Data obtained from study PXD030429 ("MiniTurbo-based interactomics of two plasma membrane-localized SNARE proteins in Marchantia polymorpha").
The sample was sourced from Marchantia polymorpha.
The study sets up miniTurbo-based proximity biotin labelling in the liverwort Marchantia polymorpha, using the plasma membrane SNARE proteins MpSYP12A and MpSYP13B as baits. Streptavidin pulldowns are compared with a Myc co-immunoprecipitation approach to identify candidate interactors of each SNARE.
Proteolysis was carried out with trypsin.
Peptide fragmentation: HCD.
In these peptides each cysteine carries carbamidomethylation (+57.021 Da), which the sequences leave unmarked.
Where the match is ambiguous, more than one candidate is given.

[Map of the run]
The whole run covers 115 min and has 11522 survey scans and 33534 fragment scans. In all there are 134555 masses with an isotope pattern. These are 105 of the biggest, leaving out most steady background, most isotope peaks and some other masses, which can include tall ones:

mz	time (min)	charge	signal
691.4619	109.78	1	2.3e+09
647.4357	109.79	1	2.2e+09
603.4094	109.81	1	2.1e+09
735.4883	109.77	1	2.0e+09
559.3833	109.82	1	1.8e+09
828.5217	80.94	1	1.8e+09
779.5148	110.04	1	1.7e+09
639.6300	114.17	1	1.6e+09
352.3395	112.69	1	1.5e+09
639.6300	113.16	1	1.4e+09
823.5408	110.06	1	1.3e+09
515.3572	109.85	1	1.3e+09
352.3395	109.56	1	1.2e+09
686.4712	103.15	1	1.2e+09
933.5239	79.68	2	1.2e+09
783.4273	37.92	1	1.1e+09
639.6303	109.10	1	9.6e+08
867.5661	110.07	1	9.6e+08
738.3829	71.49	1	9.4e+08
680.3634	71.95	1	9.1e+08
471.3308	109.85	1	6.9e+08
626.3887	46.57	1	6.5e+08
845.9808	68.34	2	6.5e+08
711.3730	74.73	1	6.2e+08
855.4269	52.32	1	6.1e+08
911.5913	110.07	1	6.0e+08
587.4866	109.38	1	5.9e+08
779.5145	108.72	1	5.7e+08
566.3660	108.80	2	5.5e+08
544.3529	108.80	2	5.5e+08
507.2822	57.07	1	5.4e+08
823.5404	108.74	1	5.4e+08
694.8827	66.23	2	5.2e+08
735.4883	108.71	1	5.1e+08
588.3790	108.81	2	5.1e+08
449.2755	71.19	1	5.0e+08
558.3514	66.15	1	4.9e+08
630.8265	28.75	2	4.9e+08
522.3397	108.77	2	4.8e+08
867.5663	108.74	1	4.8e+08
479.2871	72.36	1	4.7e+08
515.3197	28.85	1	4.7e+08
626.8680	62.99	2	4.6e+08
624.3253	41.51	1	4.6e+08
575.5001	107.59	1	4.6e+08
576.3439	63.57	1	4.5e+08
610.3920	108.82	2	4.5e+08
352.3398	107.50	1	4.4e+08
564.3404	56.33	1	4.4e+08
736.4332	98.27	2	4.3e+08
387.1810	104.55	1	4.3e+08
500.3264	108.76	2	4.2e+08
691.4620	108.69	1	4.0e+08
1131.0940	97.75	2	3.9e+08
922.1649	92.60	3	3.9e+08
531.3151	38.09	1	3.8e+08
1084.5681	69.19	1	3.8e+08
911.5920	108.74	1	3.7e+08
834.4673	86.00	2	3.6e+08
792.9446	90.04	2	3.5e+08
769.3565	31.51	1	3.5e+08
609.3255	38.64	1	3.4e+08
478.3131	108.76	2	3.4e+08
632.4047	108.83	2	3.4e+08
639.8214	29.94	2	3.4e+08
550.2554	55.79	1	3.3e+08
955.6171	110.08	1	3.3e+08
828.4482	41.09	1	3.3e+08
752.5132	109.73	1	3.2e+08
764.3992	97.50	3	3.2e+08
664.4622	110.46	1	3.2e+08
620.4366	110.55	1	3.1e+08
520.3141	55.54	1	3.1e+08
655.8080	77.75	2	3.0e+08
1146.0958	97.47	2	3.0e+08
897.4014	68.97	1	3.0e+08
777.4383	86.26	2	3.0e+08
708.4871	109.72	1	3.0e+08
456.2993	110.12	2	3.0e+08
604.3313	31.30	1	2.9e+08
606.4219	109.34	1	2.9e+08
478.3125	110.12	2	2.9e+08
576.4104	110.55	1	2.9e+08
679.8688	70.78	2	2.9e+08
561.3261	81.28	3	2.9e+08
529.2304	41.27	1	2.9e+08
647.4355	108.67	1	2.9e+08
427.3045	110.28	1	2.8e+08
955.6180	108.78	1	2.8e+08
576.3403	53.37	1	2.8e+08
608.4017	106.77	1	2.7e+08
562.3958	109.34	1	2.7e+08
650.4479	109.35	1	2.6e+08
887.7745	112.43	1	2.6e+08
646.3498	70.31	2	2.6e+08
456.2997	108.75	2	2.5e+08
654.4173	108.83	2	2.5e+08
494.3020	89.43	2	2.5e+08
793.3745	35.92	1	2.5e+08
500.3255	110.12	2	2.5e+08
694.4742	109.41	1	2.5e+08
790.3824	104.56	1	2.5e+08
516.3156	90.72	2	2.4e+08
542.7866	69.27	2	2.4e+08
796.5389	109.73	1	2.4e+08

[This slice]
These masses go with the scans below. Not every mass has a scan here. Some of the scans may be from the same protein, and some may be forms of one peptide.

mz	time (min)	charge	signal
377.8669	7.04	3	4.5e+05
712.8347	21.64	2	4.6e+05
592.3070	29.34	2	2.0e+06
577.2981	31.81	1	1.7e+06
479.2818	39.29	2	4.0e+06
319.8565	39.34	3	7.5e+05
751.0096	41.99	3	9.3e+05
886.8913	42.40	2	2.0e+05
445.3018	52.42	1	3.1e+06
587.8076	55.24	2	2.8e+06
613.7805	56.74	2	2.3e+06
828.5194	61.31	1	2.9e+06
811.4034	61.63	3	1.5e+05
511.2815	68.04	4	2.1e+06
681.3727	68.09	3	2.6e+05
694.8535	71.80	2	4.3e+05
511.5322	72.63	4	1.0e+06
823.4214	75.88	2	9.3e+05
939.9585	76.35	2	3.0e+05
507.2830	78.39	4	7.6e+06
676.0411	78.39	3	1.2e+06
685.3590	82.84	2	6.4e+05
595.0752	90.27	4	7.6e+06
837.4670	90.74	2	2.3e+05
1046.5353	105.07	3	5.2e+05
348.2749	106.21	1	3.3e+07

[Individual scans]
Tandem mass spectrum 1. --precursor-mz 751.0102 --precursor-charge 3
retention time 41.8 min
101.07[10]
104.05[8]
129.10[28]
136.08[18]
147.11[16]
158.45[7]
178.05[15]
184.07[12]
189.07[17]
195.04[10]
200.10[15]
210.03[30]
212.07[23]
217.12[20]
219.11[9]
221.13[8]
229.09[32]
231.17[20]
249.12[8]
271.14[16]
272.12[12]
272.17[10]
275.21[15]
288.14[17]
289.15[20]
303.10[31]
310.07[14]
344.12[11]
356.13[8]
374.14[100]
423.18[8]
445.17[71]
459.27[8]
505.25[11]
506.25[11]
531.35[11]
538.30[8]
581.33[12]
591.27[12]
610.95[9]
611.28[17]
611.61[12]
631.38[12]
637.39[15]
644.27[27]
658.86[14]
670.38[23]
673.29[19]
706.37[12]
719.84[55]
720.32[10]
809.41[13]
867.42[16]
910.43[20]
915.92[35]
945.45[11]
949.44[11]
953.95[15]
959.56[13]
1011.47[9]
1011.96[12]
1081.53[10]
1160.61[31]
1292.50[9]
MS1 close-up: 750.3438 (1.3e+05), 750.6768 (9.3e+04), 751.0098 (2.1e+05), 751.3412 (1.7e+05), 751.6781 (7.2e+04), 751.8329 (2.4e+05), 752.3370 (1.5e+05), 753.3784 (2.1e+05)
Peak annotations: b2 (229.09), y11 (1160.61), y1-H2O (129.10), b2-NH3 (212.07), y18++ (910.43), y1 (147.11), y19++ (953.95), y2 (275.21), y13++ (658.86), y9 (959.56), y16++ (809.41), y5 (631.38), b3 (344.12), y19-NH3++ (945.45), y20++ (1011.47)
Top candidate: NNDSSDGDEGVSNGSALNLEKK selected as M+1, fairly high
Protein: AIR9-like A9 domain-containing protein (AXG93_1356s1290, A0A176WSX8)

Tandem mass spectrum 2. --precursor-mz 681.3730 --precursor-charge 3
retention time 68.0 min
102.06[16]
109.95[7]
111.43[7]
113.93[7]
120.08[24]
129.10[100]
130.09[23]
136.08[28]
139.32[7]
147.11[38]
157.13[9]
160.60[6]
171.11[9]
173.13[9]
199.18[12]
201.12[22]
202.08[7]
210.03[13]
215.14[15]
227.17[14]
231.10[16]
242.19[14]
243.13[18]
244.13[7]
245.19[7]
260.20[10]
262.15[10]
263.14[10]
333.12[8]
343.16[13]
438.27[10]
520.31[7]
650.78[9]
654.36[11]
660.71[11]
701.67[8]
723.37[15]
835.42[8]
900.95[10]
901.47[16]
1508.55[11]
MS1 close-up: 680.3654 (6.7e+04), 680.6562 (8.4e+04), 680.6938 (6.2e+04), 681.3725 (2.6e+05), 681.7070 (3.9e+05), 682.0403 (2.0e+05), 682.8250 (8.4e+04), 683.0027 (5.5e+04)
Peak annotations: y1-H2O (129.10), y1 (147.11), y1-NH3 (130.09), E immonium (102.06), y12++ (723.37), b2 (242.19), y15++ (900.95), y2 (260.20), b14++ (835.42), y4 (520.31)
Top candidate: KLEIIKVDDEMHAM[Oxidation]LIK, medium; else KLEIIKVDDEM[Oxidation]HAMLIK, very low
Same sequence; the site is what is uncertain.
Protein: Large ribosomal subunit protein uL3c (AXG93_4491s1200, A0A176WQE3)

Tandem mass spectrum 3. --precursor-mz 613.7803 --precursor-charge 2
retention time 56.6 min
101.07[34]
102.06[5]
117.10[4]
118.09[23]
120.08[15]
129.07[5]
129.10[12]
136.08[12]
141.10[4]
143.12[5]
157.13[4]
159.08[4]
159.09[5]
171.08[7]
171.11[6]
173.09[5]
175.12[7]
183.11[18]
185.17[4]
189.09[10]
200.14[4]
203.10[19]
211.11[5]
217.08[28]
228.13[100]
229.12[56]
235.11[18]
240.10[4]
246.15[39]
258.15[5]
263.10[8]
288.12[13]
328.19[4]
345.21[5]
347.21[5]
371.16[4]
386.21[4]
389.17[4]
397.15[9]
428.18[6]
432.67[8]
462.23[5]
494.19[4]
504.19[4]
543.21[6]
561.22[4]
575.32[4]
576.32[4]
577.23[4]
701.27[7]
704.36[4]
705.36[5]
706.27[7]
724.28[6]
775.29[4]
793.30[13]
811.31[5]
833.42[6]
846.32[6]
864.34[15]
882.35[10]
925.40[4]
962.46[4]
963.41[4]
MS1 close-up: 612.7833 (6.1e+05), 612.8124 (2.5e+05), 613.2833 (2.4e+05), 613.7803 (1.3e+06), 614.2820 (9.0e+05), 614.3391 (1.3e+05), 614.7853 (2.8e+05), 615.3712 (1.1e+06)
Peak annotations: y2-H2O (228.13), y2-NH3 (229.12), y2 (246.15), Q immonium (101.07), b2 (217.08), y1 (118.09), b9-H2O (864.34), b3 (288.12), b8-H2O (793.30), Y immonium (136.08), b9 (882.35), a2 (189.09), b7-H2O (706.27), AV internal (171.11), b7 (724.28), b6-H2O (543.21), y7-H2O (705.36), SAV internal (258.15), AT internal (173.09), b8 (811.31), y3 (345.21), AV-CO internal (143.12), SA internal (159.08), b5 (504.19), y3-NH3 (328.19), b4 (389.17), b10-H2O (963.41), b4-H2O (371.16), SAVQ internal (386.21), b6 (561.22)
Top candidate: TDATDGYSAVQV, high
Protein: Large ribosomal subunit protein uL3c (AXG93_4491s1200, A0A176WQE3)

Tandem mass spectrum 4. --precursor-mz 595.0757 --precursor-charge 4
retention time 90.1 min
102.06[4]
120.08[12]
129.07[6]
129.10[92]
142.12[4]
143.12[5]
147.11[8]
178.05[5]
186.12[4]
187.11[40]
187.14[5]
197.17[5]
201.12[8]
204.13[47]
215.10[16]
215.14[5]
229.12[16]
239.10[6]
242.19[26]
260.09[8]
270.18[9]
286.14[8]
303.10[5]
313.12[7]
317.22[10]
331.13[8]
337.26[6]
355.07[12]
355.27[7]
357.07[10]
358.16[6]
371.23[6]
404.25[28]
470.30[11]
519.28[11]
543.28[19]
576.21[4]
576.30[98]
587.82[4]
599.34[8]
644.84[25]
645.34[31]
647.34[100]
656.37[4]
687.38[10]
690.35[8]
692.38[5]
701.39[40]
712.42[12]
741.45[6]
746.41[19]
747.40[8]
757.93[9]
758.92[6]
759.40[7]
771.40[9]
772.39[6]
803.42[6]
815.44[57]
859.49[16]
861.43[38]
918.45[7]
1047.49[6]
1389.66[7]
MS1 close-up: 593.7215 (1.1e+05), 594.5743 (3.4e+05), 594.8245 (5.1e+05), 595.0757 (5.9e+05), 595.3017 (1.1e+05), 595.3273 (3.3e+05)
Peak annotations: y7 (647.34), y6 (576.30), y1-H2O (129.10), b14++ (815.44), y2 (204.13), b12++ (701.39), y2-NH3 (187.11), y9 (861.43), b11++ iso1 (645.34), y4 (404.25), b2 (242.19), b11++ (644.84), y8 (746.41), b7 (859.49), LD internal (229.12), DV internal (215.10), F immonium (120.08), b6 (712.42), b4 (470.30), y5 (519.28), y3 (317.22), b13++ (757.93), AGDS internal (331.13), GDS internal (260.09), y1 (147.11), b5 (599.34), GDL internal (286.14), SI internal (201.12), b3 (355.27), LDE internal (358.16), AG internal (129.07), b3-H2O (337.26), b12-H2O++ (692.38), y2-H2O (186.12), E immonium (102.06)
Top candidate: LKLDELFKEGDLIDVAGDSIGK selected as M+2, high
Protein: Large ribosomal subunit protein uL3c (AXG93_4491s1200, A0A176WQE3)

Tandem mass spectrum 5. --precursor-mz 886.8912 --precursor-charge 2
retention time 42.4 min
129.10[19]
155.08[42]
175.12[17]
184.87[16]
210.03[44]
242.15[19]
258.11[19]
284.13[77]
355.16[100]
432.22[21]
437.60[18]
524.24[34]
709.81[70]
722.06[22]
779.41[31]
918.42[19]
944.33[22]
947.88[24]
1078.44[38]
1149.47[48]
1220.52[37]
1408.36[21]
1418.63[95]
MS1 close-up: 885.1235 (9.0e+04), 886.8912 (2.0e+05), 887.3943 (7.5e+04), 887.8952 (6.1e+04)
Peak annotations: b4 (355.16), y12 (1418.63), b3 (284.13), y12++ (709.81), y9 (1149.47), b2 (155.08), y8 (1078.44), y10 (1220.52), y3 (432.22), y7 (918.42), LQ internal (242.15), y1 (175.12)
Top candidate: PGEAPTAACDEELQER, high
Protein: RING-type domain-containing protein (Mp_1g14060, A0AAF6APY2)

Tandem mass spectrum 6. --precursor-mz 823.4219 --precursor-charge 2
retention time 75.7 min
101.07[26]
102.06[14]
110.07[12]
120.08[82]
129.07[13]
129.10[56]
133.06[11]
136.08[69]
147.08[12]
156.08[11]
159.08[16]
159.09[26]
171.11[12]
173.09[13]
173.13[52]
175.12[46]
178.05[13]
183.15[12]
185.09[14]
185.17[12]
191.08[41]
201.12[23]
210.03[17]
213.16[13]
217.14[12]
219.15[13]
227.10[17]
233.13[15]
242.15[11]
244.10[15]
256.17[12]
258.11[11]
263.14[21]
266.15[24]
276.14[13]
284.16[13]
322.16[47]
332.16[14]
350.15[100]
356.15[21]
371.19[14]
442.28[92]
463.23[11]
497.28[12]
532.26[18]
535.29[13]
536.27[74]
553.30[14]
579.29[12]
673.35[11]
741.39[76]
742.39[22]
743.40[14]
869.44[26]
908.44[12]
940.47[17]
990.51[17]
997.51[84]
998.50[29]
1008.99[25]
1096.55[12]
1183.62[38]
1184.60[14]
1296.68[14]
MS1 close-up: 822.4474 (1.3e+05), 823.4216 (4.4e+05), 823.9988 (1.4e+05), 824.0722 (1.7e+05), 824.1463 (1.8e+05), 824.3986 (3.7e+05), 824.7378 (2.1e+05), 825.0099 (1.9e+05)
Peak annotations: b2 (350.15), y4 (442.28), y10 (997.51), y7 (741.39), Y immonium (136.08), LS-CO internal (173.13), a2 (322.16), y1 (175.12), y12 (1183.62), W immonium (159.09), Q immonium (101.07), y8 (869.44), LS internal (201.12), b4-H2O (532.26), y9 (940.47), PS internal (185.09), y13 (1296.68), y7++ (371.19), GA internal (129.07), VA internal (171.11), b3 (463.23)
Top candidate: YWLSVGAQPSDPVAR, high
Protein: 30S ribosomal protein S16, chloroplastic (Mp_4g05530, A0AAF6B6P0)

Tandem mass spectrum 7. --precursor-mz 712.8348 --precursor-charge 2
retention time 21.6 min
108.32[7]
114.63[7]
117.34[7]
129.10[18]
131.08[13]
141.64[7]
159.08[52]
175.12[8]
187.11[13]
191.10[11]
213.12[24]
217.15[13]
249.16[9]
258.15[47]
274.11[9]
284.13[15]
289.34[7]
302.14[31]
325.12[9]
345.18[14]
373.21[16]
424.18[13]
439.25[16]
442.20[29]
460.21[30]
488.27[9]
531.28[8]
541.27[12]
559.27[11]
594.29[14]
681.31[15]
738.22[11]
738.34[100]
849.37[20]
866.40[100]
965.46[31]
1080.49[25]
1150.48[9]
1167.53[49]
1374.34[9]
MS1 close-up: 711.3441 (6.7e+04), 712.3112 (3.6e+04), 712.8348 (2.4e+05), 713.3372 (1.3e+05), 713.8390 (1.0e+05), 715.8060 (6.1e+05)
Peak annotations: y8 (738.34), y9 (866.40), b2 (159.08), y12 (1167.53), b3 (258.15), VSD internal (302.14), y10 (965.46), b5 (460.21), b5-H2O (442.20), y11 (1080.49), y9-NH3 (849.37), y7 (681.31), VSD-H2O internal (284.13), b4 (345.18), y6 (594.29), VS internal (187.11), a2 (131.08), b6-H2O (541.27), b6 (559.27), a6 (531.28), y1 (175.12)
Top candidate: SAVSDVQGSSSASSR, high
Protein: RING-type domain-containing protein (Mp_1g14060, A0AAF6APY2)

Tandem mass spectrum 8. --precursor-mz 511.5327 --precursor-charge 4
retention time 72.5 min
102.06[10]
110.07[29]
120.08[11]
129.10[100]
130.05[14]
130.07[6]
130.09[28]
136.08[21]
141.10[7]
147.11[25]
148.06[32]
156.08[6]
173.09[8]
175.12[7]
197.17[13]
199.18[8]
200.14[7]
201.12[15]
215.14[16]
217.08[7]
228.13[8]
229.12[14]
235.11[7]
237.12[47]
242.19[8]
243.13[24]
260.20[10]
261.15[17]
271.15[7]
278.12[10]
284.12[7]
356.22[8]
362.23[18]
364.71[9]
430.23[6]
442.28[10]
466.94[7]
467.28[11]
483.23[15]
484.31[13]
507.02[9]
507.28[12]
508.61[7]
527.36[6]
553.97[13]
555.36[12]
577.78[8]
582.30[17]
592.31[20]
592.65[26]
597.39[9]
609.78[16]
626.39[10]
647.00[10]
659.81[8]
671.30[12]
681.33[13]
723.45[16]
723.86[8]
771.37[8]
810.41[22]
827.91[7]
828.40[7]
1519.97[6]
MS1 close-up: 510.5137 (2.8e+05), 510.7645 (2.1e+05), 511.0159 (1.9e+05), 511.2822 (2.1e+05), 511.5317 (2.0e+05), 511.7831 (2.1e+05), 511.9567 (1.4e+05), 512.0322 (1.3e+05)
Peak annotations: y1-H2O (129.10), H immonium (110.07), y1-NH3 (130.09), y1 (147.11), y10++ (609.78), b4 (484.31), prec-NH3++++ iso1 (507.28), b4-NH3 (467.28), y2 (260.20), E immonium (102.06), b5 (597.39), y6++ (364.71), prec-NH3++++ (507.02), b2 (242.19), y10-CH4SO++ (577.78), y7++ (430.23), y5-CH4SO (527.36)
Top candidate: KLEIIKVDDEMHAM[Oxidation]LIK selected as M+1, fairly high; else KLEIIKVDDEM[Oxidation]HAMLIK selected as M+1, very low
Same sequence; the site is what is uncertain.
Protein: Large ribosomal subunit protein uL3c (AXG93_4491s1200, A0A176WQE3)

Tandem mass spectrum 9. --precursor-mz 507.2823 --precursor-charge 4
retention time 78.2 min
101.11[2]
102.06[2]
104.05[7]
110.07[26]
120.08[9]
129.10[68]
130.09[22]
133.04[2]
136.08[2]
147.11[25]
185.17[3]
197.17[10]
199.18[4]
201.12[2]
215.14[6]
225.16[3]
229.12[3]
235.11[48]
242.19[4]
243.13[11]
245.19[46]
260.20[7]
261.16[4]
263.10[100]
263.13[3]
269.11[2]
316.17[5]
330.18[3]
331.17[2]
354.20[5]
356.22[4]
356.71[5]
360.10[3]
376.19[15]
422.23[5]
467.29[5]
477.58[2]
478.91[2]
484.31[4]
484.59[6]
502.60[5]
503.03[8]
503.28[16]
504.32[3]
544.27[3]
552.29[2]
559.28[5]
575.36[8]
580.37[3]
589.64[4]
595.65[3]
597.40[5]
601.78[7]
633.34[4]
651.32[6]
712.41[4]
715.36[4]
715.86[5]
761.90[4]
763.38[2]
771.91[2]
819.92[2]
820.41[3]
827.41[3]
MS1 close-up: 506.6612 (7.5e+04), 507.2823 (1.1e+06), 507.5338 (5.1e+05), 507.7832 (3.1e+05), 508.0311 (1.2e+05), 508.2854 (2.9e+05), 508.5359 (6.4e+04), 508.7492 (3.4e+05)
Peak annotations: y1-H2O (129.10), H immonium (110.07), y1 (147.11), y1-NH3 (130.09), prec-NH3++++ iso1 (503.28), y5 (575.36), prec-NH3++++ (503.03), M immonium (104.05), y2 (260.20), y10++ (601.78), y11++ (651.32), b12+++ (484.59), b3-NH3 (354.20), b4-NH3 (467.29), AML internal (316.17), y7++ (422.23), b5 (597.40), y6++ (356.71), y12++ iso1 (715.86), b2 (242.19), y16+++ (633.34), y6 (712.41), LEI internal (356.22), b4 (484.31), y12++ (715.36), b13++ (761.90), b15+++ (589.64), b2-NH3 (225.16), y15+++ (595.65), y4 (504.32), y9++ (544.27), b5-NH3 (580.37), b14++ (827.41), DDE internal (360.10), a1 (101.11), y13++ (771.91), E immonium (102.06), y14-NH3++ (819.92)
Top candidate: KLEIIKVDDEMHAMLIK, high
Protein: Large ribosomal subunit protein uL3c (AXG93_4491s1200, A0A176WQE3)

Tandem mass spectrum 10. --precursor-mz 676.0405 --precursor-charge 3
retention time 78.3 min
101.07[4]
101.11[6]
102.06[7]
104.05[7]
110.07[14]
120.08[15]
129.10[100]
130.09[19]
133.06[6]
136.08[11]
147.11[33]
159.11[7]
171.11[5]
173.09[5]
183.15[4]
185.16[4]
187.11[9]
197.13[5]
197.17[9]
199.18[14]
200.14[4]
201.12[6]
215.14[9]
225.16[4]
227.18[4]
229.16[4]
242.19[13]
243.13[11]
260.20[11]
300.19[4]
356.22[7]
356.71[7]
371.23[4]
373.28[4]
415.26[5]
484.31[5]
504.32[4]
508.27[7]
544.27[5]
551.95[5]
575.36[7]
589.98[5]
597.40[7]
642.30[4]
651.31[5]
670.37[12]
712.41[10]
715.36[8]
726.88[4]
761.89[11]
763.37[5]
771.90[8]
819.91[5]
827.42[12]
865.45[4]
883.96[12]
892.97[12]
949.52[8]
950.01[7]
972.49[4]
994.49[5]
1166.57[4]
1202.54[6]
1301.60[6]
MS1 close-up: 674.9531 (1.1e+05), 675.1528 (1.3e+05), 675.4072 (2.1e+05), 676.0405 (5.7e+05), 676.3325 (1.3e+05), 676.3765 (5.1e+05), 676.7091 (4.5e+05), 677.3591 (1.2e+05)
The same neutral mass as scan 9, at another charge and at about the same time. Recurring here: scan 9's y4, y5, y6, y6++, y9++, y11++, y12++ and y13++.
Peak annotations: y1-H2O (129.10), y1 (147.11), y1-NH3 (130.09), H immonium (110.07), II-CO internal (199.18), b2 (242.19), prec-NH3+++ (670.37), b15++ (883.96), y15++ (892.97), b14++ (827.42), b13++ (761.89), y2 (260.20), LE internal (243.13), y6 (712.41), LE-CO internal (215.14), y12++ (715.36), y16++ (949.52), y13++ (771.90), y5 (575.36), y6++ (356.71), b5 (597.40), LEI internal (356.22), E immonium (102.06), M immonium (104.05), y10 (1202.54), a1 (101.11), y11 (1301.60), y9++ (544.27), b4 (484.31), y11++ (651.31), b2-NH3 (225.16), b3 (371.23), y3 (373.28), II internal (227.18), y4 (504.32), y11-H2O++ (642.30), y8 (972.49)
Top candidate: KLEIIKVDDEMHAMLIK, high
Protein: Large ribosomal subunit protein uL3c (AXG93_4491s1200, A0A176WQE3)

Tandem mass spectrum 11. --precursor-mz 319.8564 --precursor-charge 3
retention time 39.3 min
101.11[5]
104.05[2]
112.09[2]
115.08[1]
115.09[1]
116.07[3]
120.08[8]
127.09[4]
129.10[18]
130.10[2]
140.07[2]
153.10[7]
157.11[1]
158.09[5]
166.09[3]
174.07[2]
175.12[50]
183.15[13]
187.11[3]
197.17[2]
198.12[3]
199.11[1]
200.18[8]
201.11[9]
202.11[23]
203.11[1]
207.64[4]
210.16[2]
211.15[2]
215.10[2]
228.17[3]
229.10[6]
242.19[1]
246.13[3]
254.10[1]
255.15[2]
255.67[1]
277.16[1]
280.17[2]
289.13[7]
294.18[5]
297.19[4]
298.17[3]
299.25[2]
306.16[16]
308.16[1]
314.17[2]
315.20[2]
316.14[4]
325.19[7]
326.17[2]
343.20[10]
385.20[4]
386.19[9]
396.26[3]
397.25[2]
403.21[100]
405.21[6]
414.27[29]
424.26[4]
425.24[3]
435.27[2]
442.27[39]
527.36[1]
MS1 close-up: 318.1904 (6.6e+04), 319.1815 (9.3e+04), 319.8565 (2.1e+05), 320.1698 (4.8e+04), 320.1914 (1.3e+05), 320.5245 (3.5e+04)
Peak annotations: y3 (403.21), y1 (175.12), b4 (442.27), a4 (414.27), y3++ (202.11), y2 (306.16), b3 (343.20), PM-CO internal (201.11), y3-NH3 (386.19), a2 (200.18), b3-H2O (325.19), y2-NH3 (289.13), PM internal (229.10), y1-NH3 (158.09), a1 (101.11), y3-H2O (385.20), b4-H2O (424.26), b2 (228.17), b4-NH3 (425.24), VD-CO internal (187.11), M immonium (104.05), b2-H2O (210.16), b2-NH3 (211.15), R-NH3 immonium (112.09), VD internal (215.10), VDV internal (314.17), b3-NH3 (326.17), a3 (315.20), y1-H2O (157.11)
Top candidate: KVDVIPMR, high
Protein: Large ribosomal subunit protein uL3c (AXG93_4491s1200, A0A176WQE3)

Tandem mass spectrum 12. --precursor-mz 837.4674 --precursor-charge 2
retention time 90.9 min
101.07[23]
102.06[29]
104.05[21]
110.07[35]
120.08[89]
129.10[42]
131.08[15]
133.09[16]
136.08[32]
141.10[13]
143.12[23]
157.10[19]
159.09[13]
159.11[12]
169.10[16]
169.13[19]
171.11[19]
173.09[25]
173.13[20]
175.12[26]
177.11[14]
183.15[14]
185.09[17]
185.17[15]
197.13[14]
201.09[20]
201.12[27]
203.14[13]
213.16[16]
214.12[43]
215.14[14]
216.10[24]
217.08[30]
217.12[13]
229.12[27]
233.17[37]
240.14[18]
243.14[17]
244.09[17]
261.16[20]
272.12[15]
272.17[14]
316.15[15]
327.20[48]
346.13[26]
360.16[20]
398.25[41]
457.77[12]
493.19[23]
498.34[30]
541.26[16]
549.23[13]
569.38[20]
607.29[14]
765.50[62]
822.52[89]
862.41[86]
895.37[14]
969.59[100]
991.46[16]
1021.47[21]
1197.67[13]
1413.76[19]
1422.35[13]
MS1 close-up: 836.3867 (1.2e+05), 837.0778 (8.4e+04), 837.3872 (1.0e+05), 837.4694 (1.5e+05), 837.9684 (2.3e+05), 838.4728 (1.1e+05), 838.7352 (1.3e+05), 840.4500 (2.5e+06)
Peak annotations: y9 (969.59), F immonium (120.08), y8 (822.52), y7 (765.50), a2 (233.17), y4 (498.34), E immonium (102.06), y1 (175.12), SEE internal (346.13), FSEE internal (493.19), y5 (569.38), b2 (261.16)
Top candidate: IFSEEVFGPVAPLIR, high
Protein: Succinate-semialdehyde dehydrogenase (Mp_6g21500, A0AAF6BUK0)

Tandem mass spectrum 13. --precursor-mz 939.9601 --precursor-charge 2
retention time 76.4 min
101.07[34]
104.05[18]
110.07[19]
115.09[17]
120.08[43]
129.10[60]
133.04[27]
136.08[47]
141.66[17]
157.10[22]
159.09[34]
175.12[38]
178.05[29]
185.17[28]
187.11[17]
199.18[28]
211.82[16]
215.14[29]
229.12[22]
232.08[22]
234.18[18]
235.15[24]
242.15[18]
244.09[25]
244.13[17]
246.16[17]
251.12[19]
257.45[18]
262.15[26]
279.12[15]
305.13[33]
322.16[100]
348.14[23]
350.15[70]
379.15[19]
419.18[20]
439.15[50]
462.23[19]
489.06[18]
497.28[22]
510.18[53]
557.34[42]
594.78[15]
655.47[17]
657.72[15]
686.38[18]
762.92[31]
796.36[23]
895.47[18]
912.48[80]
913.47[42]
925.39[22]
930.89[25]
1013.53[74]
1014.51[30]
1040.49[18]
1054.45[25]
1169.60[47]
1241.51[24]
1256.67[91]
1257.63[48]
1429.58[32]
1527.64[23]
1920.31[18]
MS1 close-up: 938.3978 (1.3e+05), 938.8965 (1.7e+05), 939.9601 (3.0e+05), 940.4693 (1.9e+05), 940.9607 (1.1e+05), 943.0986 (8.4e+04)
Peak annotations: y12 (1256.67), y8 (912.48), y9 (1013.53), b4 (510.18), b3 (439.15), y11 (1169.60), F immonium (120.08), y5 (557.34), y1 (175.12), C(cam) immonium (133.04), y2 (262.15), FCA internal (379.15), a2 (251.12), y8-NH3 (895.47), M immonium (104.05), y6 (686.38), SGV internal (244.13), b2 (279.12)
Top candidate: MFCAISGVTPEEPVVSR, high
Protein: Pre-mRNA-processing factor 19 (Mp_4g08560, A0AAF6B7T1)

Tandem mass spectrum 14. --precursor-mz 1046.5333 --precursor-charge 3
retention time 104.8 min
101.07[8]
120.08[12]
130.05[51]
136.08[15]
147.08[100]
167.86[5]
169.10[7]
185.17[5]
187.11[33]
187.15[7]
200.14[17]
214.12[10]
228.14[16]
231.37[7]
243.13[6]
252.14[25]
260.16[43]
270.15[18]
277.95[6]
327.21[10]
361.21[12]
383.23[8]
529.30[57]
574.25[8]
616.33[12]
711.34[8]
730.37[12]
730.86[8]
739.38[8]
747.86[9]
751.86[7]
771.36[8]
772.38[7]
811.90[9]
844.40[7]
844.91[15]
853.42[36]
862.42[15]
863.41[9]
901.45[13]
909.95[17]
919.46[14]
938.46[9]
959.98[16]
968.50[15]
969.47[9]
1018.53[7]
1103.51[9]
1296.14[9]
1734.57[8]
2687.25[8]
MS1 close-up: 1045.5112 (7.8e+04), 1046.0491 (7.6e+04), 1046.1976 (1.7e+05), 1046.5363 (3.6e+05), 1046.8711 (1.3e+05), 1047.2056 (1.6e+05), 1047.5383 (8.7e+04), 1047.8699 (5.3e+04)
Peak annotations: none
Top candidate: no confident match

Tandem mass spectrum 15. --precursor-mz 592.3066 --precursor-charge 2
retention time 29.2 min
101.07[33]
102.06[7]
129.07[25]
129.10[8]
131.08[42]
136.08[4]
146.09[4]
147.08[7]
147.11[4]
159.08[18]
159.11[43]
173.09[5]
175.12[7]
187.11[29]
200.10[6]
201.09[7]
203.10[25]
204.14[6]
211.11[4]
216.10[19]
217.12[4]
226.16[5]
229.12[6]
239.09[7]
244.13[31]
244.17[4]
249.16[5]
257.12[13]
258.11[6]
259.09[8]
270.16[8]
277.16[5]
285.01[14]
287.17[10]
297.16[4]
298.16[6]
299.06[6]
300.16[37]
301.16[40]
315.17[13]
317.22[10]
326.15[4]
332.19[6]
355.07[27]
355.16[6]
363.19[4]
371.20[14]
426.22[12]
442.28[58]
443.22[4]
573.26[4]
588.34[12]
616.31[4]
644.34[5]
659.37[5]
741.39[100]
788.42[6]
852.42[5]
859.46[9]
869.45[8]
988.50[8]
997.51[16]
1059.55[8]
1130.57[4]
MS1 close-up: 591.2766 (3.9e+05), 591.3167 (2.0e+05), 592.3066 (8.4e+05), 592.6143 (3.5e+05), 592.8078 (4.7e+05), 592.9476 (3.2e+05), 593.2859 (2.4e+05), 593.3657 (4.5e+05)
Compared with scan 6, the neutral mass is about 462.23 Da lighter. Shared peaks include that scan's y1, y4, y7, y7++, y8 and y10.
Peak annotations: y7 (741.39), y4 (442.28), a2 (159.11), Q immonium (101.07), b3 (244.13), b2 (187.11), y10 (997.51), y7++ (371.20), b4 (315.17), GAQ internal (257.12), y8-H2O++ (426.22), a4 (287.17), y8 (869.45), y1 (175.12), y6 (644.34), y8-NH3 (852.42), b5 (443.22), b4-H2O (297.16)
Top candidate: SVGAQPSDPVAR, high
Protein: 30S ribosomal protein S16, chloroplastic (Mp_4g05530, A0AAF6B6P0)

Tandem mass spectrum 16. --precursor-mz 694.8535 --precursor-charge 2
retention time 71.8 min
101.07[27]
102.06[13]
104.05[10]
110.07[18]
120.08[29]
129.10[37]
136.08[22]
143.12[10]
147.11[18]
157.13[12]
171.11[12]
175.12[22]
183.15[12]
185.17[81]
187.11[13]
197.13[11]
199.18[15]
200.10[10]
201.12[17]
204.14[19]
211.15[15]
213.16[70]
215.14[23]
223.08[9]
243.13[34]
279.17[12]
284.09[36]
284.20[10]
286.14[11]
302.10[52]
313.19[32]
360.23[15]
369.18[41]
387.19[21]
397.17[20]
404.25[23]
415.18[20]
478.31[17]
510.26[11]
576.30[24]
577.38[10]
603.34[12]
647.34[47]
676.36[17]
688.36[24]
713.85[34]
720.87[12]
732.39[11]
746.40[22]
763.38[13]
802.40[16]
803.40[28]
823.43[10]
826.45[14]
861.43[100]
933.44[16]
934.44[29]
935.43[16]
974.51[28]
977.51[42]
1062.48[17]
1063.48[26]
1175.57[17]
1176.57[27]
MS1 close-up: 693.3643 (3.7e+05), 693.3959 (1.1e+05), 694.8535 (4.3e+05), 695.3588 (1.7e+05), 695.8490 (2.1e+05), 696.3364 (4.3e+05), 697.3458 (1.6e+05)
Peak annotations: y9 (861.43), b3 (302.10), y7 (647.34), y1-H2O (129.10), b3-H2O (284.09), y10 (974.51), y6 (576.30), y4 (404.25), y8 (746.40), a4 (387.19), b4 (415.18), b4-H2O (397.17), y2 (204.14), y1 (147.11), y2-NH3 (187.11), a1 (102.06), GDL internal (286.14), b5-H2O (510.26)
Top candidate: EGDLIDVAGDSIGK, fairly high
Protein: Large ribosomal subunit protein uL3c (AXG93_4491s1200, A0A176WQE3)

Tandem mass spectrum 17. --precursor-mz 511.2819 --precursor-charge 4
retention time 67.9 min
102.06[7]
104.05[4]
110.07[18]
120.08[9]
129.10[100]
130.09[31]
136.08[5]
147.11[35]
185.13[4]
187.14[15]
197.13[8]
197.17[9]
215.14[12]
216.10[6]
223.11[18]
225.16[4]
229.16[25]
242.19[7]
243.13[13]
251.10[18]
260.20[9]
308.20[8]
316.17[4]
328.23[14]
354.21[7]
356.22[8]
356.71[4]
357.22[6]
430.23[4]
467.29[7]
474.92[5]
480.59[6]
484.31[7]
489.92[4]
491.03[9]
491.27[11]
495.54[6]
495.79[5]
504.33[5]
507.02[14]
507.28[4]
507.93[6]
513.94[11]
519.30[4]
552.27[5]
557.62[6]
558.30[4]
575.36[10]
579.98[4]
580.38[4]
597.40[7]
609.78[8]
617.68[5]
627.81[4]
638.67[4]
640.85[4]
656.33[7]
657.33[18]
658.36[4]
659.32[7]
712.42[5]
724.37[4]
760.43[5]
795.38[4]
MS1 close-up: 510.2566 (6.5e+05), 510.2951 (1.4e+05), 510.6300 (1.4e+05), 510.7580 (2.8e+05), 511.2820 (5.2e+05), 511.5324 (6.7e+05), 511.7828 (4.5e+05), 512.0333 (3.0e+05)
Against scan 9, this peptide measures about 16.00 Da heavier. Shared peaks include scan 9's b4, b5, y1, y2, y4, y5, y6 and y6++. Shifted by that mass, divided by the ion's charge: that scan's b12+++ to 489.92, y7++ to 430.23, y9++ to 552.27, y10++ to 609.78, y11++ to 659.32.
Peak annotations: y1-H2O (129.10), y1 (147.11), y1-NH3 (130.09), b11-NH3++ (657.33), H immonium (110.07), y3++ (187.14), prec-NH3++++ (507.02), y5 (575.36), y2 (260.20), y10++ (609.78), LEI internal (356.22), b3-NH3 (354.21), b4 (484.31), E immonium (102.06), b5 (597.40), b4-NH3 (467.29), b2 (242.19), y11++ (659.32), y6 (712.42), y9++ (552.27), y4 (504.33), prec-NH3++++ iso1 (507.28), b5-NH3 (580.38), y16+++ (638.67), b2-NH3 (225.16), y6++ (356.71), M immonium (104.05), AML internal (316.17), b9-NH3++ (519.30), y7++ (430.23), b12+++ (489.92)
Top candidate: KLEIIKVDDEM[Oxidation]HAMLIK, high
Protein: Large ribosomal subunit protein uL3c (AXG93_4491s1200, A0A176WQE3)

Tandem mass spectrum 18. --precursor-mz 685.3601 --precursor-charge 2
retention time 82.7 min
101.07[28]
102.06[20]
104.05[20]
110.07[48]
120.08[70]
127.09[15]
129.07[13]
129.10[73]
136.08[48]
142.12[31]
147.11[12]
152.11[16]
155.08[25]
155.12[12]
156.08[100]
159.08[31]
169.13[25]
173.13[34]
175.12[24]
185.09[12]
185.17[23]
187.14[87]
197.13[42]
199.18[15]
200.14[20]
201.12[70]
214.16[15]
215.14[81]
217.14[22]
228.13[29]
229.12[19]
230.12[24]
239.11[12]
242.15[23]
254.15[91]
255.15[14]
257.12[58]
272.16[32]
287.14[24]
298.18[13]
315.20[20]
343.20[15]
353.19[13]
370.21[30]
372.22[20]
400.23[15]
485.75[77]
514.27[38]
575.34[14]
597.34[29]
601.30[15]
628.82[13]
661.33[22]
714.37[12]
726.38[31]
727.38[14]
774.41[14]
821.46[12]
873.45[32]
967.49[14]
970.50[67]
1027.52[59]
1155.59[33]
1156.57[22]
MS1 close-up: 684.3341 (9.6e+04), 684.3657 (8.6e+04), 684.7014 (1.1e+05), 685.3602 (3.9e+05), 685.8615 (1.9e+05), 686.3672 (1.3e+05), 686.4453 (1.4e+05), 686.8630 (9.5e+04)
Peak annotations: none
Top candidate: none found

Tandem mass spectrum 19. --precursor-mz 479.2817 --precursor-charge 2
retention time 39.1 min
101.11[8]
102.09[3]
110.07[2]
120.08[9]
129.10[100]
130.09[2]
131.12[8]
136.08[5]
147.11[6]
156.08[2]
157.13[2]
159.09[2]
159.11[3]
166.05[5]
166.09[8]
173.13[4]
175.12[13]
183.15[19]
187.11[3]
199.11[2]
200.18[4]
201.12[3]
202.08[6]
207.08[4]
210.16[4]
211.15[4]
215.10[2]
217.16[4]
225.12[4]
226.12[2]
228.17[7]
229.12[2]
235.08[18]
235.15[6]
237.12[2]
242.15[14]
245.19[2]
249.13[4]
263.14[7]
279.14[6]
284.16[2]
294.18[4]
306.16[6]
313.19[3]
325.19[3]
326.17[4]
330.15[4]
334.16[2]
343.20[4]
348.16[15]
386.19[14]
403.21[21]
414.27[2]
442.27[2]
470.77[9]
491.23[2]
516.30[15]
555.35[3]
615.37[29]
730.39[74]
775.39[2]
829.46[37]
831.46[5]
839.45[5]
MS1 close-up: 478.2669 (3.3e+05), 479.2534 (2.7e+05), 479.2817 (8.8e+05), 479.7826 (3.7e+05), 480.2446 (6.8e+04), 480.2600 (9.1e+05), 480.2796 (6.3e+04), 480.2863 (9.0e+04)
Same neutral mass as scan 11, in a different charge state and at about the same time. Recurring here: scan 11's b2, b3, b4, y1, y2 and y3.
Peak annotations: y6 (730.39), y7 (829.46), y5 (615.37), y3 (403.21), y4 (516.30), y3-NH3 (386.19), y1 (175.12), prec-NH3++ (470.77), a1 (101.11), b2 (228.17), y2 (306.16), b3-NH3 (326.17), b3 (343.20), b2-NH3 (211.15), b2-H2O (210.16), a2 (200.18), b5 (555.35), VD-CO internal (187.11), b3-H2O (325.19), VD internal (215.10), a4 (414.27), b4 (442.27)
Top candidate: KVDVIPMR, high
Protein: Large ribosomal subunit protein uL3c (AXG93_4491s1200, A0A176WQE3)

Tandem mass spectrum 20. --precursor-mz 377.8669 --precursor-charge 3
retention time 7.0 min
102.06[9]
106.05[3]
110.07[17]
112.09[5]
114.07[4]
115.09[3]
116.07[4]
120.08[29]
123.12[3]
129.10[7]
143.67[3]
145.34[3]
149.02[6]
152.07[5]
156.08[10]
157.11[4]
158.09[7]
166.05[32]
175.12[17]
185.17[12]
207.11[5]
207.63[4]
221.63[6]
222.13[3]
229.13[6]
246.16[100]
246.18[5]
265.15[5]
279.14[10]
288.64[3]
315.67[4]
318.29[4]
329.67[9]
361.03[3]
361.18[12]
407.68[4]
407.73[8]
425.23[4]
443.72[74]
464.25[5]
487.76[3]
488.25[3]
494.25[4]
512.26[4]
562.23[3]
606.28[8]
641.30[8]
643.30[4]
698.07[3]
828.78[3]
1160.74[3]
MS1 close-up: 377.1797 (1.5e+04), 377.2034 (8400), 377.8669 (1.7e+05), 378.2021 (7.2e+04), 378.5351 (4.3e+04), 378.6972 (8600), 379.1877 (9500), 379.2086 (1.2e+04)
Peak annotations: y2 (246.16), b7++ (443.72), y1 (175.12), y3 (361.18), b5++ (329.67), E immonium (102.06), b5-NH3 (641.30), y1-NH3 (158.09), b3++ (221.63), y2-NH3 (229.13), R-NH3 immonium (112.09), b3-NH3 (425.23), b2++ (157.11), b4-NH3 (512.26), y8++ (488.25)
Top candidate: RRESELDAR, high
Protein: AIR9-like A9 domain-containing protein (AXG93_1356s1290, A0A176WSX8)

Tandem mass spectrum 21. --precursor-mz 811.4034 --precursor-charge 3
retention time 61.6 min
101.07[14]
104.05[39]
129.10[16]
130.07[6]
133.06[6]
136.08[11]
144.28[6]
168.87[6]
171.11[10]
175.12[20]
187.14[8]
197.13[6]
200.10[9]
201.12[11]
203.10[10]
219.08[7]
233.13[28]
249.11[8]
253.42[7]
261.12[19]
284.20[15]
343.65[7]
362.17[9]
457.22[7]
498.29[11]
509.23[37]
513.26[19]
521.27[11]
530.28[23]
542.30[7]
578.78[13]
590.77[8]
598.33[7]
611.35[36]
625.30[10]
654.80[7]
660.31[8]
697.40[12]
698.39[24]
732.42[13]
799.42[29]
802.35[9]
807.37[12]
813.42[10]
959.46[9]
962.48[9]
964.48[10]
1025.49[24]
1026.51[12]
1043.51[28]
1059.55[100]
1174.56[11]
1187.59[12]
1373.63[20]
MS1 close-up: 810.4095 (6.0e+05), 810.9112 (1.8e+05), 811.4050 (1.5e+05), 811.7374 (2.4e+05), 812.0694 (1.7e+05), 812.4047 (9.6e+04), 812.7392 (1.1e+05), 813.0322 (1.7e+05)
Peak annotations: y9 (1059.55), M immonium (104.05), y5 (611.35), y7 (799.42), b10 (1043.51), PY-CO internal (233.13), b10-H2O (1025.49), y6 (698.39), y9++ (530.28), b13 (1373.63), y1 (175.12), PY internal (261.12), b10-H2O++ (513.26), Q immonium (101.07), b11-H2O++ (578.78), y10 (1187.59), b6 (697.40), b11 (1174.56), y9-H2O++ (521.27), Y immonium (136.08), AQ internal (200.10), PYT internal (362.17), y8 (962.48), b5 (598.33)
Top candidate: RVVENVDSGSMAQPYTSPPLER, high
Protein: RING-type domain-containing protein (Mp_1g14060, A0AAF6APY2)

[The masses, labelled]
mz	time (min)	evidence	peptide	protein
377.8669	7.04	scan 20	RRESELDAR	AIR9-like A9 domain-containing protein (A0A176WSX8)
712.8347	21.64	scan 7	SAVSDVQGSSSASSR	RING-type domain-containing protein (A0AAF6APY2)
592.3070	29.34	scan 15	SVGAQPSDPVAR	30S ribosomal protein S16, chloroplastic (A0AAF6B6P0)
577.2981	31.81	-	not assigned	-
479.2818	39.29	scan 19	KVDVIPMR	Large ribosomal subunit protein uL3c (A0A176WQE3)
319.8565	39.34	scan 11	KVDVIPMR	Large ribosomal subunit protein uL3c (A0A176WQE3)
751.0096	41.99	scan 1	NNDSSDGDEGVSNGSALNLEKK selected as M+1	AIR9-like A9 domain-containing protein (A0A176WSX8)
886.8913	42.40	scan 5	PGEAPTAACDEELQER	RING-type domain-containing protein (A0AAF6APY2)
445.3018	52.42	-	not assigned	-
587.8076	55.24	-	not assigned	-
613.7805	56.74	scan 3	TDATDGYSAVQV	Large ribosomal subunit protein uL3c (A0A176WQE3)
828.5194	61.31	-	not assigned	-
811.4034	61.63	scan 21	RVVENVDSGSMAQPYTSPPLER	RING-type domain-containing protein (A0AAF6APY2)
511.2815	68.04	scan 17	KLEIIKVDDEM[Oxidation]HAMLIK	Large ribosomal subunit protein uL3c (A0A176WQE3)
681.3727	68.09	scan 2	KLEIIKVDDEMHAM[Oxidation]LIK (site uncertain)	Large ribosomal subunit protein uL3c (A0A176WQE3)
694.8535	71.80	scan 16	EGDLIDVAGDSIGK	Large ribosomal subunit protein uL3c (A0A176WQE3)
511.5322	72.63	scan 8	KLEIIKVDDEMHAM[Oxidation]LIK selected as M+1 (site uncertain)	Large ribosomal subunit protein uL3c (A0A176WQE3)
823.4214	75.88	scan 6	YWLSVGAQPSDPVAR	30S ribosomal protein S16, chloroplastic (A0AAF6B6P0)
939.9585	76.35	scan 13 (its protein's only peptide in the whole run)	MFCAISGVTPEEPVVSR	Pre-mRNA-processing factor 19 (A0AAF6B7T1) (rests on one peptide)
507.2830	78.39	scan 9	KLEIIKVDDEMHAMLIK	Large ribosomal subunit protein uL3c (A0A176WQE3)
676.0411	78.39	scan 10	KLEIIKVDDEMHAMLIK	Large ribosomal subunit protein uL3c (A0A176WQE3)
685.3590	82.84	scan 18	not assigned	-
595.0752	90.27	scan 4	LKLDELFKEGDLIDVAGDSIGK selected as M+2	Large ribosomal subunit protein uL3c (A0A176WQE3)
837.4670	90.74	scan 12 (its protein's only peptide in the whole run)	IFSEEVFGPVAPLIR	Succinate-semialdehyde dehydrogenase (A0AAF6BUK0) (rests on one peptide)
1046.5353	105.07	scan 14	not assigned	-
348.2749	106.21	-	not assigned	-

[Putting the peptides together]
- Scans 1 and 20: 2 peptides of AIR9-like A9 domain-containing protein (AXG93_1356s1290, A0A176WSX8). These scans cover residues 521-529 and 798-819 of its 1105 residues.
- Scans 2, 3, 4, 8, 9, 10, 11, 16, 17 and 19: 5 peptides of Large ribosomal subunit protein uL3c (AXG93_4491s1200, A0A176WQE3). These scans cover residues 185-196, 216-223, 242-263 and 320-336 of its 361 residues.
- Scans 5, 7 and 21: 3 peptides of RING-type domain-containing protein (Mp_1g14060, A0AAF6APY2). These scans cover residues 2-17, 383-404 and 505-519 of its 668 residues.
- Scans 6 and 15: 2 peptides of 30S ribosomal protein S16, chloroplastic (Mp_4g05530, A0AAF6B6P0). These scans cover residues 62-76 of its 109 residues.